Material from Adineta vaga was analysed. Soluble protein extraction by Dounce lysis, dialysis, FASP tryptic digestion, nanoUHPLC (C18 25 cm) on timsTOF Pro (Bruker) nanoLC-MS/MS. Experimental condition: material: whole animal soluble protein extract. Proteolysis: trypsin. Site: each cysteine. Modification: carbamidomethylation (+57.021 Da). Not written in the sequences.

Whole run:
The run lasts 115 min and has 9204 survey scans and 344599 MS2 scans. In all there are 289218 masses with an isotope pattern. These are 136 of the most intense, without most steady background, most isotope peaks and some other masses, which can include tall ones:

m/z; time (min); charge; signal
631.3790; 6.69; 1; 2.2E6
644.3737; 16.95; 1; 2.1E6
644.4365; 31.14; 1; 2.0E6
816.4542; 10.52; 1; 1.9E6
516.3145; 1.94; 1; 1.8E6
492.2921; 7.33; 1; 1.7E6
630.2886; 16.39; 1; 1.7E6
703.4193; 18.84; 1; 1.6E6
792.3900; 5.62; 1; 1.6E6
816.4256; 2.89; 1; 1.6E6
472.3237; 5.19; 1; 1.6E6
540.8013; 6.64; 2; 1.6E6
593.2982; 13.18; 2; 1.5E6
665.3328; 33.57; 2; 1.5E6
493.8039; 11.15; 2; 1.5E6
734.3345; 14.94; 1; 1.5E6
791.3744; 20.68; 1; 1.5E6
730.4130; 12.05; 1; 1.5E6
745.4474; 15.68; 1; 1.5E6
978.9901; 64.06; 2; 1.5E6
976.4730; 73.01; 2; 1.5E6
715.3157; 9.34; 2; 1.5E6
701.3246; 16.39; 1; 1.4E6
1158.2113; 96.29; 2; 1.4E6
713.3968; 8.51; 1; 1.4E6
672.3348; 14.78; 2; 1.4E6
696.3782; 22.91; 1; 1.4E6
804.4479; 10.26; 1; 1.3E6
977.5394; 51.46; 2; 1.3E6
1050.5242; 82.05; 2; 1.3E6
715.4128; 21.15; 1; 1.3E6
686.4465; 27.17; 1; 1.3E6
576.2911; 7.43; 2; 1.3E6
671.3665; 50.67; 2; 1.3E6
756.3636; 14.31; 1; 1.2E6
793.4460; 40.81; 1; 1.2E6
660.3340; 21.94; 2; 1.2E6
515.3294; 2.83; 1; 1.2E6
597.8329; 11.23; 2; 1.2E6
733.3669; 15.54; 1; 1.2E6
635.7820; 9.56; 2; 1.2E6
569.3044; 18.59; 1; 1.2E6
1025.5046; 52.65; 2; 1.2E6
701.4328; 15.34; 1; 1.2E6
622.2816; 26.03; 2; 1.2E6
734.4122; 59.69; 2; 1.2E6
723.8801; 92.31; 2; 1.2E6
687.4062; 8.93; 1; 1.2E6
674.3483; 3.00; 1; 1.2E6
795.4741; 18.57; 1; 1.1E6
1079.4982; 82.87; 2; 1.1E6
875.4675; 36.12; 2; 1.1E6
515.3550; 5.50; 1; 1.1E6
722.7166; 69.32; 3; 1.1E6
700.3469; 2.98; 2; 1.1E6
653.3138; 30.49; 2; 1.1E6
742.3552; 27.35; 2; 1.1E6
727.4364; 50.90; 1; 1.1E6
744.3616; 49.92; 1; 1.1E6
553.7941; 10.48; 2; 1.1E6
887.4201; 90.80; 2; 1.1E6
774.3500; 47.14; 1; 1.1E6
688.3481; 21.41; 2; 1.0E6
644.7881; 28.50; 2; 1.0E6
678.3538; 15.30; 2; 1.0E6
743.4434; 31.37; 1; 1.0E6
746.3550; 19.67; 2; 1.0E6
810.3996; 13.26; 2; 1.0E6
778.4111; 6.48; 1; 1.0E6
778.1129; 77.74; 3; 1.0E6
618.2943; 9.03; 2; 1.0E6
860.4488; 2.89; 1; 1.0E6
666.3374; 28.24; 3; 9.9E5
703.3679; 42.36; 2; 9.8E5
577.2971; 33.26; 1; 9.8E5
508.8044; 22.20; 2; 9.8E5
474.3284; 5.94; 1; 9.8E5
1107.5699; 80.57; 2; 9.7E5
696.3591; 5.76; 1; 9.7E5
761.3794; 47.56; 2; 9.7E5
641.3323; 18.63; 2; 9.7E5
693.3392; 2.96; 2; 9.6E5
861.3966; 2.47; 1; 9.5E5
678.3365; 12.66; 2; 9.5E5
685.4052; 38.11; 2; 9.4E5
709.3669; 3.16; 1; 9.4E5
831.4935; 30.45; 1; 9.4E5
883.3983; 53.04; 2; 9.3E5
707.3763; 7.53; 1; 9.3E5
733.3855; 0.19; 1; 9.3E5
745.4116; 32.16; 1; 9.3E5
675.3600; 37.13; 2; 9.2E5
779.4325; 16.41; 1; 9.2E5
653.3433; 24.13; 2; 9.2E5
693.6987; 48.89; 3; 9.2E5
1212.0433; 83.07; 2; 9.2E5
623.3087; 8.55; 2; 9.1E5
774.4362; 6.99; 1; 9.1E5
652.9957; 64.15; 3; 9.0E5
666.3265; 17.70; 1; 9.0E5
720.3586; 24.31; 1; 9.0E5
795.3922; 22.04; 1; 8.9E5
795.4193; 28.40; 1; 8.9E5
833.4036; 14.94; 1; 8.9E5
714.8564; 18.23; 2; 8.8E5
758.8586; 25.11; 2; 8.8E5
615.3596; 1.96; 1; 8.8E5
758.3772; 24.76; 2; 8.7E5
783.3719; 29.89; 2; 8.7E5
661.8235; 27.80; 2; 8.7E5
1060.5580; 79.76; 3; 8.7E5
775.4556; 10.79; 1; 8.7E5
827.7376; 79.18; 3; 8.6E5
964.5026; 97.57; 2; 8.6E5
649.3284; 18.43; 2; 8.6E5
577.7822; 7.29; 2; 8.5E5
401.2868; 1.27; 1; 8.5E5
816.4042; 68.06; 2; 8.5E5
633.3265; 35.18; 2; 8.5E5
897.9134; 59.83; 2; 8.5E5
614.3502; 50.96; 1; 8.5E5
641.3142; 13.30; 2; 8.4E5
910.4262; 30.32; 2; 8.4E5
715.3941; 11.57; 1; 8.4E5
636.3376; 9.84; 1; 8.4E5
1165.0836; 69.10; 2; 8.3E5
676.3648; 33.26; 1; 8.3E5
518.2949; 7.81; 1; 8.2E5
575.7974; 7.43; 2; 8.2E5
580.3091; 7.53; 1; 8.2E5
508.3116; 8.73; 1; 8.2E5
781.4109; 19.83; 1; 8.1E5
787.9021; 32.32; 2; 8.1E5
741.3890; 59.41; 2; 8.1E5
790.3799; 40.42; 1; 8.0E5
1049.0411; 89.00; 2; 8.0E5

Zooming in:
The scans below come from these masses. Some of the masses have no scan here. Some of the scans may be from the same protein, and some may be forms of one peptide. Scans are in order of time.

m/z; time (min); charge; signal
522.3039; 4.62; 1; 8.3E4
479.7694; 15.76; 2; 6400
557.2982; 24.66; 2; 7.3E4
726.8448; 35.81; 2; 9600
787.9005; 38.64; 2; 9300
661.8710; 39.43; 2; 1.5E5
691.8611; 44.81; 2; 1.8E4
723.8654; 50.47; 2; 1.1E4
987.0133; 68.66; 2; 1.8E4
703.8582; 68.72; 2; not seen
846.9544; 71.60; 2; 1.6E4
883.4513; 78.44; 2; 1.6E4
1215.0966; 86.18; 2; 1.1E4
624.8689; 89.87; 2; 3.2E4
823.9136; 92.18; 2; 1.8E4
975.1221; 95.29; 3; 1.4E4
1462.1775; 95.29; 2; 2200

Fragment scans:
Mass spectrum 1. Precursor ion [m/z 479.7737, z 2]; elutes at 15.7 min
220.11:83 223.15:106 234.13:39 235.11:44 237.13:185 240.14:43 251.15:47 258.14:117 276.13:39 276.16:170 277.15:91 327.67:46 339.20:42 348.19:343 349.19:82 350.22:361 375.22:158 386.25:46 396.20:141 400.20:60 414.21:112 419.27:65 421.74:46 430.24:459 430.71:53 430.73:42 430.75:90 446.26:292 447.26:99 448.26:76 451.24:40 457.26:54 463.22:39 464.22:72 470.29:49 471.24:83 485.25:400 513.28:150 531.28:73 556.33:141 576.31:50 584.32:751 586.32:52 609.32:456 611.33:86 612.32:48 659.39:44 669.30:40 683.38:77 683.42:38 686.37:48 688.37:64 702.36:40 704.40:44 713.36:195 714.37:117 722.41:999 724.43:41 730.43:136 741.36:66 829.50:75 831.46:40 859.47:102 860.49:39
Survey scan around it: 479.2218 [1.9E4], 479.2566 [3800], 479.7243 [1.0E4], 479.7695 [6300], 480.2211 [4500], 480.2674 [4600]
Annotated peaks:
276.16,y2+
375.22,y3+
446.26,y4+
609.32,y5+
722.41,y6+
859.47,y7+
430.24,y7++
237.13,b2+
350.22,b3+
513.28,b4+
584.32,b5+
683.38,b6+
258.14,y2-H2O+
704.40,y6-H2O+
556.33,a5+
223.15,int HI-CO
235.11,int YA
251.15,int HI
277.15,int IY
348.19,int IYA
414.21,int HIY
447.26,int IYAV
463.22,int YAVE
485.25,int HIYA
Match: VHIYAVEK, probability 99%

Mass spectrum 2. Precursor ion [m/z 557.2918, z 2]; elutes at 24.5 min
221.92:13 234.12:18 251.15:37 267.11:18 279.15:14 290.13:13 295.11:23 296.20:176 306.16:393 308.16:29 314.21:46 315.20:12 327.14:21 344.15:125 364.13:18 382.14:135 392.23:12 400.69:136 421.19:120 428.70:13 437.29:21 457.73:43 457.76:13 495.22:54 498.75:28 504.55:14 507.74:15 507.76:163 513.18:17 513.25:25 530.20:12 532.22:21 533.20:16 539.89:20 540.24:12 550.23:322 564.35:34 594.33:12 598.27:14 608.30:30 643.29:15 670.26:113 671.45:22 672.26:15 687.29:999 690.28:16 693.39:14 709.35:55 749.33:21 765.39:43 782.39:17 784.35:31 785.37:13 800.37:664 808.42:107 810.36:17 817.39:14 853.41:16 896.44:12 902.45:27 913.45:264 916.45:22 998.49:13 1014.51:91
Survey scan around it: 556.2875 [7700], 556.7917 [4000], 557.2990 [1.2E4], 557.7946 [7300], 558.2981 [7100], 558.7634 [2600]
Annotated peaks:
306.16,y2+
421.19,y3+
550.23,y4+
687.29,y5+
344.15,y5++
800.37,y6+
400.69,y6++
913.45,y7+
1014.51,y8+
507.76,y8++
314.21,b3+
564.35,b5+
693.39,b6+
808.42,b7+
532.22,y4-H2O+
533.20,y4-NH3+
267.11,y4-NH3++
670.26,y5-NH3+
896.44,y7-NH3+
498.75,y8-H2O++
296.20,b3-H2O+
364.13,int HED-H2O
382.14,int HED
495.22,int IHED
513.18,int HEDM
Match: VTIIHEDMR, probability 99%

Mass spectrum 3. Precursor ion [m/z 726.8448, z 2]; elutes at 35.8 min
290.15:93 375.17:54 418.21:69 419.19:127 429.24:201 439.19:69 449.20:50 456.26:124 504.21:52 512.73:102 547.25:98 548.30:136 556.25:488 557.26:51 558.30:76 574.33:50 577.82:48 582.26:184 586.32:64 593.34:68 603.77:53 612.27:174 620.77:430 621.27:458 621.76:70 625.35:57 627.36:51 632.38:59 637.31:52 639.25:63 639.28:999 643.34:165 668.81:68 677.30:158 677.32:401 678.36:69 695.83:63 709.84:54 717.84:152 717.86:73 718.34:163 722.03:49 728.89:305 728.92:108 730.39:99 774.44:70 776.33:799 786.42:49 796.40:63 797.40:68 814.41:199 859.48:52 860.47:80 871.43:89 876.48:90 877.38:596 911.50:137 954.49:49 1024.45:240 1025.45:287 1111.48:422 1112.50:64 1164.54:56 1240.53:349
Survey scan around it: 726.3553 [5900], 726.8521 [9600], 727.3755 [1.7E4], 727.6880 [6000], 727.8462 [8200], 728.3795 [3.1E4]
Annotated peaks:
290.15,y2+
419.19,y3+
582.26,y4+
639.28,y5+
776.33,y6+
877.38,y7+
439.19,y7++
1024.45,y8+
512.73,y8++
1111.48,y9+
556.25,y9++
1240.53,y10+
620.77,y10++
677.32,y11++
429.24,b4+
814.41,b7+
871.43,b8+
621.27,y5-H2O+
504.21,y8-NH3++
547.25,y9-H2O++
558.30,b5-H2O+
796.40,b7-H2O+
786.42,a7+
717.84,prec-H2O++
718.34,prec-NH3++
1025.45,y8+ isotope
Match: VLESFTHGYEDR, probability 99%

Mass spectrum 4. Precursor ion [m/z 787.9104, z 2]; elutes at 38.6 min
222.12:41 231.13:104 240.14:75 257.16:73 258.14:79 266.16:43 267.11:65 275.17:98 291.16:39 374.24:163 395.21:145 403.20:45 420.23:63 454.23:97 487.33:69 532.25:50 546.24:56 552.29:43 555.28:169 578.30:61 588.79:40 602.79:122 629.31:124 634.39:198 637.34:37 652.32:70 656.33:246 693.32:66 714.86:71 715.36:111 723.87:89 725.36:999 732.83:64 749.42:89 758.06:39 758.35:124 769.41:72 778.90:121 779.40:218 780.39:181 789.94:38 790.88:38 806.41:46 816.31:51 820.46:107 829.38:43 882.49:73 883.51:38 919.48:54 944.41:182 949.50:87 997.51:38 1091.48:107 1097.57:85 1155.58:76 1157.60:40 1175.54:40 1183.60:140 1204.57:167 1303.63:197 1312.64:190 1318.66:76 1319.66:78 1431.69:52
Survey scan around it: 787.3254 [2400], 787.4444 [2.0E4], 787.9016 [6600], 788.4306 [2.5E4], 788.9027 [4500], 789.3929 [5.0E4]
Annotated peaks:
291.16,y3+
454.23,y4+
555.28,y5+
656.33,y6+
769.41,y7+
882.49,y8+
997.51,y9+
1155.58,y11+
1318.66,y12+
723.87,y13++
257.16,b2+
420.23,b3+
578.30,b5+
693.32,b6+
806.41,b7+
919.48,b8+
714.86,b13++
715.36,y13-NH3++
240.14,b2-NH3+
403.20,b3-NH3+
552.29,b10-H2O++
778.90,prec-H2O++
779.40,prec-NH3++
1319.66,y12+ isotope
Match: KQYGTDLLTTYGSK, probability 99%

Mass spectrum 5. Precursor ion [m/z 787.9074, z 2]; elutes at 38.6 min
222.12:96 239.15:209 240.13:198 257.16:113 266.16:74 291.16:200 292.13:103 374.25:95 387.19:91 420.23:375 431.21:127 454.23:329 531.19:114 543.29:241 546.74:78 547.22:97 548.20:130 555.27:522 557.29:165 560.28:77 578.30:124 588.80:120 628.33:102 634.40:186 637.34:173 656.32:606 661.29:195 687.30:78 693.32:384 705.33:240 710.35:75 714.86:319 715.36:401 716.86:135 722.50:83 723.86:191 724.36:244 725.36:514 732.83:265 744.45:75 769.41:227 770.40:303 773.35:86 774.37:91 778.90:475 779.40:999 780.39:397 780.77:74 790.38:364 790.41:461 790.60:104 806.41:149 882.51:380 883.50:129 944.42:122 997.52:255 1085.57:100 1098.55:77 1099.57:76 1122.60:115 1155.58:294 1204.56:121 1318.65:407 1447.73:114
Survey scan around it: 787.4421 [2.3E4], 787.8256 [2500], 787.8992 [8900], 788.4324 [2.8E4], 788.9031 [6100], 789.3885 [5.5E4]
Same precursor as scan 4 and at about the same time. Recurring here: scan 4's y5+, y6+, y7+, y8+, y9+, y11+, y12+ and y13++.
Annotated peaks:
291.16,y3+
454.23,y4+
555.27,y5+
656.32,y6+
769.41,y7+
882.51,y8+
997.52,y9+
1098.55,y10+
1155.58,y11+
1318.65,y12+
723.86,y13++
257.16,b2+
420.23,b3+
578.30,b5+
693.32,b6+
806.41,b7+
714.86,b13++
715.36,y13-NH3++
239.15,b2-H2O+
240.13,b2-NH3+
560.28,b5-H2O+
778.90,prec-H2O++
779.40,prec-NH3++
292.13,int QY
387.19,int GTDL
724.36,y13++ isotope
Match: KQYGTDLLTTYGSK, probability 99%

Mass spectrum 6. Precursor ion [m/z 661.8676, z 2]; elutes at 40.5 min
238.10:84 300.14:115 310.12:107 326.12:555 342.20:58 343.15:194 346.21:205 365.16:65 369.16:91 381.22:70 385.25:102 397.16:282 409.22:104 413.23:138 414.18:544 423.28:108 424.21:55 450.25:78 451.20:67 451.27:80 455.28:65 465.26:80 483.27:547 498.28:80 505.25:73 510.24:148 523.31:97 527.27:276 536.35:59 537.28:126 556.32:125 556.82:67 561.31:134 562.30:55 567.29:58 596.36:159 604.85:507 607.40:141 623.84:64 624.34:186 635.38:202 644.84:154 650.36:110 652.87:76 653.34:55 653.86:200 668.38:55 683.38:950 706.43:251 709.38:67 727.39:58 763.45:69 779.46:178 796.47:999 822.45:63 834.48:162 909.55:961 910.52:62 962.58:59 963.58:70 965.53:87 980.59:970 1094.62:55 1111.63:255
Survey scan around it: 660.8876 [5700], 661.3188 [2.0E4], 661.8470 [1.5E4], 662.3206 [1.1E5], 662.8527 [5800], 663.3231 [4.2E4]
Annotated peaks:
346.21,y3+
483.27,y4+
596.36,y5+
683.38,y6+
796.47,y7+
909.55,y8+
455.28,y8++
980.59,y9+
1111.63,y10+
556.32,y10++
604.85,y11++
343.15,b3+
414.18,b4+
527.27,b5+
727.39,b7+
465.26,y4-H2O+
779.46,y7-NH3+
962.58,y9-H2O+
963.58,y9-NH3+
1094.62,y10-NH3+
326.12,b3-NH3+
397.16,b4-NH3+
510.24,b5-NH3+
709.38,b7-H2O+
822.45,b8-H2O+
652.87,prec-H2O++
300.14,int PMA
409.22,int SLHA
451.27,int ISLH
Match: NPMAIISLHAQK, probability 99%

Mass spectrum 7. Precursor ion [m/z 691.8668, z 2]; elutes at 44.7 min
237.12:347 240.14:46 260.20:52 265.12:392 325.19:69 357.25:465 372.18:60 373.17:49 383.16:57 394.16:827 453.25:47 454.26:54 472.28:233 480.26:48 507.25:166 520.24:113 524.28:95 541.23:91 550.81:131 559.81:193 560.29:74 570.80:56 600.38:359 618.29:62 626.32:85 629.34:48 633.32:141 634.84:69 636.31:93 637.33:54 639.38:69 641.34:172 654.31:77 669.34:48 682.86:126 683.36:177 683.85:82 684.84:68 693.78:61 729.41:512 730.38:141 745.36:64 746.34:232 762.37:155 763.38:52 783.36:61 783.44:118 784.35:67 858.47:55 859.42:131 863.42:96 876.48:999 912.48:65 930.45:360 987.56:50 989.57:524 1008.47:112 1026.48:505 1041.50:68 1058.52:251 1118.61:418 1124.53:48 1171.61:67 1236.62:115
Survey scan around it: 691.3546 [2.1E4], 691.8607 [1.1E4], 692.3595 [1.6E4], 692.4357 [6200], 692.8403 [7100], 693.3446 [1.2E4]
Annotated peaks:
260.20,y2+
357.25,y3+
472.28,y4+
600.38,y5+
729.41,y6+
876.48,y7+
989.57,y8+
1118.61,y9+
559.81,y9++
641.34,y10++
265.12,b2+
394.16,b3+
507.25,b4+
654.31,b5+
783.36,b6+
1026.48,b8+
1236.62,b10+
454.26,y4-H2O+
858.47,y7-H2O+
550.81,y9-H2O++
636.31,b5-H2O+
1008.47,b8-H2O+
237.12,a2+
626.32,a5+
682.86,prec-H2O++
683.36,prec-NH3++
373.17,int EKD
520.24,int FEKD
Match: TYEIFEKDPIK, probability 99%

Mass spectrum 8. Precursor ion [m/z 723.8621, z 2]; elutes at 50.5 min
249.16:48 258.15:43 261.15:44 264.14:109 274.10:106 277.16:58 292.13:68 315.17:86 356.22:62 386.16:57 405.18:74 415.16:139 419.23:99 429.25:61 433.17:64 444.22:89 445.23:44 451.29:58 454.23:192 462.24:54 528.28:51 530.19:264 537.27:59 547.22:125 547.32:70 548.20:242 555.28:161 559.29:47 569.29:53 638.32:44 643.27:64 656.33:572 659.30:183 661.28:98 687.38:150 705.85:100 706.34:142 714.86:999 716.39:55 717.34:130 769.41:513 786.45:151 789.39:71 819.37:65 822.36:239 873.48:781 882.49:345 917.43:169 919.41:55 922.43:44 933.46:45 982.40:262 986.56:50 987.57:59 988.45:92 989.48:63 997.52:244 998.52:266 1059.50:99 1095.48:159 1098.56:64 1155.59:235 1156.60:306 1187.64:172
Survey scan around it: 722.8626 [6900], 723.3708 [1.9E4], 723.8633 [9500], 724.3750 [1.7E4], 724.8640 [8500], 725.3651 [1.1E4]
Compared with scan 5, the neutral mass is about 128.09 Da lighter. Recurring here: that scan's y4+, y5+, y6+, y7+, y8+, y9+, y10+ and y11+.
Annotated peaks:
454.23,y4+
555.28,y5+
656.33,y6+
769.41,y7+
882.49,y8+
997.52,y9+
1098.56,y10+
1155.59,y11+
292.13,b2+
537.27,y5-H2O+
638.32,y6-H2O+
569.29,y11-H2O++
433.17,b4-NH3+
547.22,b5-H2O+
548.20,b5-NH3+
661.28,b6-NH3+
264.14,a2+
714.86,prec-H2O++
274.10,int GTD
1156.60,y11+ isotope
Match: QYGTDLLTTYGSK, probability 99%

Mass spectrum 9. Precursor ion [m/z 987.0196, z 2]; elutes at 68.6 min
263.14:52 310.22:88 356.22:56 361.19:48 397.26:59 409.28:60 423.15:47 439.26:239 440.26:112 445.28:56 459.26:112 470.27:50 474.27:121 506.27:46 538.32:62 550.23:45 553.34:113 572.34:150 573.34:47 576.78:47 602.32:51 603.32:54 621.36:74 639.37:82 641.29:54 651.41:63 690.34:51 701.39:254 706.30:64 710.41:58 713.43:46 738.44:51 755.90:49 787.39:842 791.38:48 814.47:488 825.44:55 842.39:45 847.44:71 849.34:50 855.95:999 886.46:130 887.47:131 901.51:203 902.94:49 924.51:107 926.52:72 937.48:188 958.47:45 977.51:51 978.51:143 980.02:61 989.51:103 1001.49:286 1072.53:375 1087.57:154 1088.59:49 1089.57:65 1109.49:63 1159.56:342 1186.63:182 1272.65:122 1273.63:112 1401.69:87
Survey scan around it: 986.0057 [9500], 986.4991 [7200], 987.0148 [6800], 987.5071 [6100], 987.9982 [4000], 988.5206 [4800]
Annotated peaks:
474.27,y4+
690.34,y6+
787.39,y7+
886.46,y8+
1001.49,y9+
1072.53,y10+
1159.56,y11+
1272.65,y12+
1401.69,y13+
855.95,y16++
937.48,y17++
263.14,b2+
459.26,b4+
572.34,b5+
701.39,b6+
814.47,b7+
901.51,b8+
1087.57,b10+
1186.63,b11+
847.44,y16-NH3++
978.51,prec-NH3++
310.22,int PVL
356.22,int LEL
439.26,int PVLE
639.37,int PVLELS
641.29,int PSEQAQ
887.47,y8+ isotope
Match: VYPVLELSADVPSEQAQK, probability 99%

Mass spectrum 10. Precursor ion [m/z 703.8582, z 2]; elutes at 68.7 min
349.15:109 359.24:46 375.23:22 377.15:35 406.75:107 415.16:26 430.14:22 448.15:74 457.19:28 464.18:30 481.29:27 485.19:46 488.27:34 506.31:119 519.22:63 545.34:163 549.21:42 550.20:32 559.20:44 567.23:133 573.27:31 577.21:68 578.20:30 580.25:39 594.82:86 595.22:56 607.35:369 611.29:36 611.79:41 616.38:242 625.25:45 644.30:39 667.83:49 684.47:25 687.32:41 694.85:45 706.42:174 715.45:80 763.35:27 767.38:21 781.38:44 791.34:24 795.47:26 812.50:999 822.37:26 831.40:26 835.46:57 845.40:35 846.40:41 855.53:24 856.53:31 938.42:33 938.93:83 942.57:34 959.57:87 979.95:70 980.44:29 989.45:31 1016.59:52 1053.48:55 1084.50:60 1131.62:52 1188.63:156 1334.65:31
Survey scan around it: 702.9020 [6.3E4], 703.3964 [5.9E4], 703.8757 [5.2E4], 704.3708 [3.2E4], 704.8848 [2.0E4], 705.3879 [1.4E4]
Annotated peaks: -
Match: unassigned

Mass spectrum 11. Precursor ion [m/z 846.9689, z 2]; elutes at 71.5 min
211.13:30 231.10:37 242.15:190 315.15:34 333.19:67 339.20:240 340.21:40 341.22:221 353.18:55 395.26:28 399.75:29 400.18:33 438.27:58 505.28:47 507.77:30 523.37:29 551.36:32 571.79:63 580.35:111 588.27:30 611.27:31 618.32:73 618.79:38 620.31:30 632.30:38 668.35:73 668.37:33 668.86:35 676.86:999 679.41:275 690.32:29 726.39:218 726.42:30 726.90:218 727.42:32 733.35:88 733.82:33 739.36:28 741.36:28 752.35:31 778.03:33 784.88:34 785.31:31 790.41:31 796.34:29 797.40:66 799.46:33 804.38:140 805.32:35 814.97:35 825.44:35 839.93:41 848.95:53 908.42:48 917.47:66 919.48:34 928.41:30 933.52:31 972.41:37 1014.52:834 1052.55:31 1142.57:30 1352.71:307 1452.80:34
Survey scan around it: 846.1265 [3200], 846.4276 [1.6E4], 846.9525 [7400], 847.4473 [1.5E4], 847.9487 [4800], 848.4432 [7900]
Annotated peaks:
618.32,y5+
733.35,y6+
804.38,y7+
917.47,y8+
1014.52,y9+
507.77,y9++
1142.57,y10+
571.79,y10++
1352.71,y12+
676.86,y12++
726.39,y13++
242.15,b2+
341.22,b3+
438.27,b4+
551.36,b5+
679.41,b6+
668.35,y12-NH3++
339.20,int PLQ
726.90,y13++ isotope
Match: LQVPLQPLADNLESR, probability 99%

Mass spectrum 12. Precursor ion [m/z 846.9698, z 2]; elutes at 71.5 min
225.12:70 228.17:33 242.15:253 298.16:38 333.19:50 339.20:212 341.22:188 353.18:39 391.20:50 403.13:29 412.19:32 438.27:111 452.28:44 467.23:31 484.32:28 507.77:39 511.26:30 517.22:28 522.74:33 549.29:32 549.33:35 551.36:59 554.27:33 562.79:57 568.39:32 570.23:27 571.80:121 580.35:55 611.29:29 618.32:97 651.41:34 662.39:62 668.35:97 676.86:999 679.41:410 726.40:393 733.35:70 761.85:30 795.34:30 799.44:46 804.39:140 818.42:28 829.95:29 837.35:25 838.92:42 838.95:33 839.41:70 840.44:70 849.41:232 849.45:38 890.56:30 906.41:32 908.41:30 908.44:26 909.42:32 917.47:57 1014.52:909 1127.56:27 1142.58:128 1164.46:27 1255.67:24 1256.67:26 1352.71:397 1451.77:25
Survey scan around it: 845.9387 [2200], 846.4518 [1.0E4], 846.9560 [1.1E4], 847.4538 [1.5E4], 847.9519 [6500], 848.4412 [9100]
Same precursor as scan 11 and at about the same time. The peaks in common include that scan's y8+, y9+, y9++, y10+, y10++, y12+, y12++ and y13++.
Annotated peaks:
391.20,y3+
618.32,y5+
733.35,y6+
804.39,y7+
917.47,y8+
1014.52,y9+
507.77,y9++
1142.58,y10+
571.80,y10++
1255.67,y11+
1352.71,y12+
676.86,y12++
1451.77,y13+
726.40,y13++
242.15,b2+
341.22,b3+
438.27,b4+
551.36,b5+
679.41,b6+
562.79,y10-H2O++
668.35,y12-NH3++
225.12,b2-NH3+
662.39,b6-NH3+
339.20,int PLQ
452.28,int LQPL
511.26,int PLADN
1256.67,y11+ isotope
Match: LQVPLQPLADNLESR, probability 99%

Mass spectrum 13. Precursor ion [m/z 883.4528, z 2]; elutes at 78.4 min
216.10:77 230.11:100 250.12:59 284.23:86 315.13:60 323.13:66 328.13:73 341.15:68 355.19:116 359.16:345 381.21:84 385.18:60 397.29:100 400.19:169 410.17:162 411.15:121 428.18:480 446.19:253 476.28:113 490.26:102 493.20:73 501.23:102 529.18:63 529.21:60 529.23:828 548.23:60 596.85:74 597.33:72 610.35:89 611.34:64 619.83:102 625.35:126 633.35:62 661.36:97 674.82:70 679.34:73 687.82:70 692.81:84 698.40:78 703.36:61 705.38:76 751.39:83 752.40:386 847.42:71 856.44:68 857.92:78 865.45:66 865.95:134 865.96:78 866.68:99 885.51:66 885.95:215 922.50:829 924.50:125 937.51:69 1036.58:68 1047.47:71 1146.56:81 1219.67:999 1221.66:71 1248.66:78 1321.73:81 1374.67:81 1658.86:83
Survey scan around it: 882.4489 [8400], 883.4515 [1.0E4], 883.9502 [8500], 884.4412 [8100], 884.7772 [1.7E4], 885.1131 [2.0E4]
Annotated peaks:
476.28,y4+
752.40,y6+
922.50,y8+
1219.67,y11+
610.35,y11++
359.16,b3+
446.19,b4+
341.15,b3-H2O+
428.18,b4-H2O+
529.23,b5-H2O+
230.11,int TQ
597.33,int PSLGIE
Match: [Acetyl]-STQSTPSLGIEFSTIR, probability 90%

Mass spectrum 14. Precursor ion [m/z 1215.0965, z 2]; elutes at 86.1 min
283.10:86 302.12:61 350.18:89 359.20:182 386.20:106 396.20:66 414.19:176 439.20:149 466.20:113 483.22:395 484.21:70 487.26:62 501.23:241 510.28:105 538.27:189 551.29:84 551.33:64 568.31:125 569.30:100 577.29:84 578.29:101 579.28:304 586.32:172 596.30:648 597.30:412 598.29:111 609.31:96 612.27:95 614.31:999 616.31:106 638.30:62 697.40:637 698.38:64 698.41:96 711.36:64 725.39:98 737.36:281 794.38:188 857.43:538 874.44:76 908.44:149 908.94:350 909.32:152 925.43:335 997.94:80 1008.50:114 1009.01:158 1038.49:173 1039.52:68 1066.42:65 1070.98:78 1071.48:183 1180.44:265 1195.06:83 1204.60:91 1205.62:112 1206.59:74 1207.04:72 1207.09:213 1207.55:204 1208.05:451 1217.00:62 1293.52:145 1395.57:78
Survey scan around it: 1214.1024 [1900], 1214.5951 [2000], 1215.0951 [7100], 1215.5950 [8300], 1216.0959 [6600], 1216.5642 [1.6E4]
Annotated peaks:
359.20,y3+
487.26,y4+
697.40,y6+
857.43,y7+
1204.60,y10+
908.44,y15++
1008.50,y17++
414.19,b4+
501.23,b5+
614.31,b6+
711.36,b7+
874.44,b8+
283.10,b3-H2O+
483.22,b5-H2O+
484.21,b5-NH3+
596.30,b6-H2O+
597.30,b6-NH3+
1207.55,b11-H2O+
386.20,a4+
586.32,a6+
1206.59,prec-NH3++
612.27,int PYSYT
1009.01,y17++ isotope
Match: ENGISIPYSYTSFICPIQSPR, probability 99%

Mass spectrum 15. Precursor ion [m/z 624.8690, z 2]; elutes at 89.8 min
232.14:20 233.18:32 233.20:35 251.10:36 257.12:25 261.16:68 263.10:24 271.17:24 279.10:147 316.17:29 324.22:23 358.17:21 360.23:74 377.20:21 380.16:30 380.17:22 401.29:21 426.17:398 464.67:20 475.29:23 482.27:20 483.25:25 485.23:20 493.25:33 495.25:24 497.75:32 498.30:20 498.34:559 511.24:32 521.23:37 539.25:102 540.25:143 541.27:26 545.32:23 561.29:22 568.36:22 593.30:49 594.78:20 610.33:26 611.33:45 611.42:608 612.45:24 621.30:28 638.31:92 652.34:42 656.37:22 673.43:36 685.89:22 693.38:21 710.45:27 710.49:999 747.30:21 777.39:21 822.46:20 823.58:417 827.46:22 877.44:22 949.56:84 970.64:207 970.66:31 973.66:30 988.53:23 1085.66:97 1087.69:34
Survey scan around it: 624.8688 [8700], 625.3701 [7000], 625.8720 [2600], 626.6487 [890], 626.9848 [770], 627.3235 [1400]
Annotated peaks:
401.29,y3+
498.34,y4+
611.42,y5+
710.49,y6+
823.58,y7+
970.64,y8+
1085.66,y9+
279.10,b2+
426.17,b3+
539.25,b4+
638.31,b5+
271.17,y2-NH3+
251.10,a2+
610.33,a5+
261.16,int FL
263.10,int DF
360.23,int FLV
Match: YDFLVIPIIR, probability 99%

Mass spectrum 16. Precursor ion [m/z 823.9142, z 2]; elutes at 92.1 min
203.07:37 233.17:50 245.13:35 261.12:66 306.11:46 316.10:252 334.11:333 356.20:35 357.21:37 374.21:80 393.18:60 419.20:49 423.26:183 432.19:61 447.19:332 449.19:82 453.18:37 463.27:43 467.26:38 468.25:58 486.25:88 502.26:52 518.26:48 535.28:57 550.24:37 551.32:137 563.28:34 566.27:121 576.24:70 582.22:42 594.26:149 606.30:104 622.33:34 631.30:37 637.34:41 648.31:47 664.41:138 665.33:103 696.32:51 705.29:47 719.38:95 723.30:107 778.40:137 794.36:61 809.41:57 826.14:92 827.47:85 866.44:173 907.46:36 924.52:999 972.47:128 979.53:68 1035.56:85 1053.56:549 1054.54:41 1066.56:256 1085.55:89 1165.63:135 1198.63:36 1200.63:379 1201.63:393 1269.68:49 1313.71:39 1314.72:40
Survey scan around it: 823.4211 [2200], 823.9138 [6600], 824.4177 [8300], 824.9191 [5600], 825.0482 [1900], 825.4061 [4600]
Annotated peaks:
423.26,y3+
551.32,y4+
664.41,y5+
827.47,y6+
924.52,y7+
1053.56,y8+
1200.63,y9+
1313.71,y10+
203.07,b2+
334.11,b3+
447.19,b4+
594.26,b5+
723.30,b6+
1035.56,y8-H2O+
316.10,b3-H2O+
705.29,b6-H2O+
306.11,a3+
419.20,a4+
566.27,a5+
245.13,int ML
261.12,int PY
374.21,int PYL
665.33,int PYLQY
1201.63,y9+ isotope
1314.72,y10+ isotope
Match: DSMLFEPYLQYLK, probability 99%

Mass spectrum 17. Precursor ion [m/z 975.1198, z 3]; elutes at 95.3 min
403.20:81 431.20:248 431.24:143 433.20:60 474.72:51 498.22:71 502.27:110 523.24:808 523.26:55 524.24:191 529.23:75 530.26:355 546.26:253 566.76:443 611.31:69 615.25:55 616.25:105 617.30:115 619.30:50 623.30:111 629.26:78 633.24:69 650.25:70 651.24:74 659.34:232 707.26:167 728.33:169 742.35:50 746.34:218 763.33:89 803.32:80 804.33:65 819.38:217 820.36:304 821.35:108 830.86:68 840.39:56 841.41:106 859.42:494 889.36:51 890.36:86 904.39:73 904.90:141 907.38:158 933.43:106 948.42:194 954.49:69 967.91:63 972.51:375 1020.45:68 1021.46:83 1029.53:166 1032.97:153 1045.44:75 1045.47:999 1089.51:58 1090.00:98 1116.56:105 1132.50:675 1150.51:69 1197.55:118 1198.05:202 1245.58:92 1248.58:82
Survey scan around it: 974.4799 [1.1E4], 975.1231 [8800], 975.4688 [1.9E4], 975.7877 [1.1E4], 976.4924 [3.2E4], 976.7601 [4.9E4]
Annotated peaks:
431.24,y4+
546.26,y5+
659.34,y6+
819.38,y7+
948.42,y8+
474.72,y8++
1045.47,y9+
523.24,y9++
1132.50,y10+
566.76,y10++
1245.58,y11+
623.30,y11++
830.86,y15++
904.39,y16++
1032.97,y19++
1089.51,y20++
1197.55,y22++
431.20,b4+
530.26,b5+
617.30,b6+
746.34,b7+
859.42,b8+
972.51,b9+
1029.53,b10+
1116.56,b11+
529.23,y5-NH3+
967.91,y18-NH3++
728.33,b7-H2O+
841.41,b8-H2O+
954.49,b9-H2O+
403.20,a4+
502.27,a5+
615.25,int PECLD
904.90,y16++ isotope
1198.05,y22++ isotope
Match: ADIMVSELLGSFGDNELSPECLDGAQR, probability 99%

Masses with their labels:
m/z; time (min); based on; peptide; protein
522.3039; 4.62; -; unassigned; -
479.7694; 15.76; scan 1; VHIYAVEK; Protein arginine N-methyltransferase (A0A815P4D6)
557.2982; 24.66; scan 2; VTIIHEDMR; a variant or close relative of Protein arginine N-methyltransferase (A0A815P4D6)
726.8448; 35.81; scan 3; VLESFTHGYEDR; a variant or close relative of Protein arginine N-methyltransferase (A0A815P4D6)
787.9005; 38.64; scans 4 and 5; KQYGTDLLTTYGSK; Protein arginine N-methyltransferase (A0A815P4D6)
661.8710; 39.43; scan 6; NPMAIISLHAQK; Protein arginine N-methyltransferase (A0A815P4D6)
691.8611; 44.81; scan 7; TYEIFEKDPIK; Protein arginine N-methyltransferase (A0A815P4D6)
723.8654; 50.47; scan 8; QYGTDLLTTYGSK; Protein arginine N-methyltransferase (A0A815P4D6)
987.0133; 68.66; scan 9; VYPVLELSADVPSEQAQK; a variant or close relative of Protein arginine N-methyltransferase (A0A815P4D6)
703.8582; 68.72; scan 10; unassigned; -
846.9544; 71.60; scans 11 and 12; LQVPLQPLADNLESR; Protein arginine N-methyltransferase (A0A815P4D6)
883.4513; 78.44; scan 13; [Acetyl]-STQSTPSLGIEFSTIR; Protein arginine N-methyltransferase (A0A815P4D6)
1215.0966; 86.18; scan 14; ENGISIPYSYTSFICPIQSPR; Protein arginine N-methyltransferase (A0A815P4D6)
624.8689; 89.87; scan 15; YDFLVIPIIR; Protein arginine N-methyltransferase (A0A815P4D6)
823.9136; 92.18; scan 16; DSMLFEPYLQYLK; Protein arginine N-methyltransferase (A0A815P4D6)
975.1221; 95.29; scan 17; ADIMVSELLGSFGDNELSPECLDGAQR; Protein arginine N-methyltransferase (A0A815P4D6)
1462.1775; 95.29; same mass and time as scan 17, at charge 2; ADIMVSELLGSFGDNELSPECLDGAQR; Protein arginine N-methyltransferase (A0A815P4D6)

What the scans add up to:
- Scans 1, 2, 3, 4, 5, 6, 7, 8, 9, 11, 12, 13, 14, 15, 16 and 17: 14 peptides of Protein arginine N-methyltransferase (XAT740_LOCUS36484, A0A815P4D6, Adineta ricciae) or of its close relatives.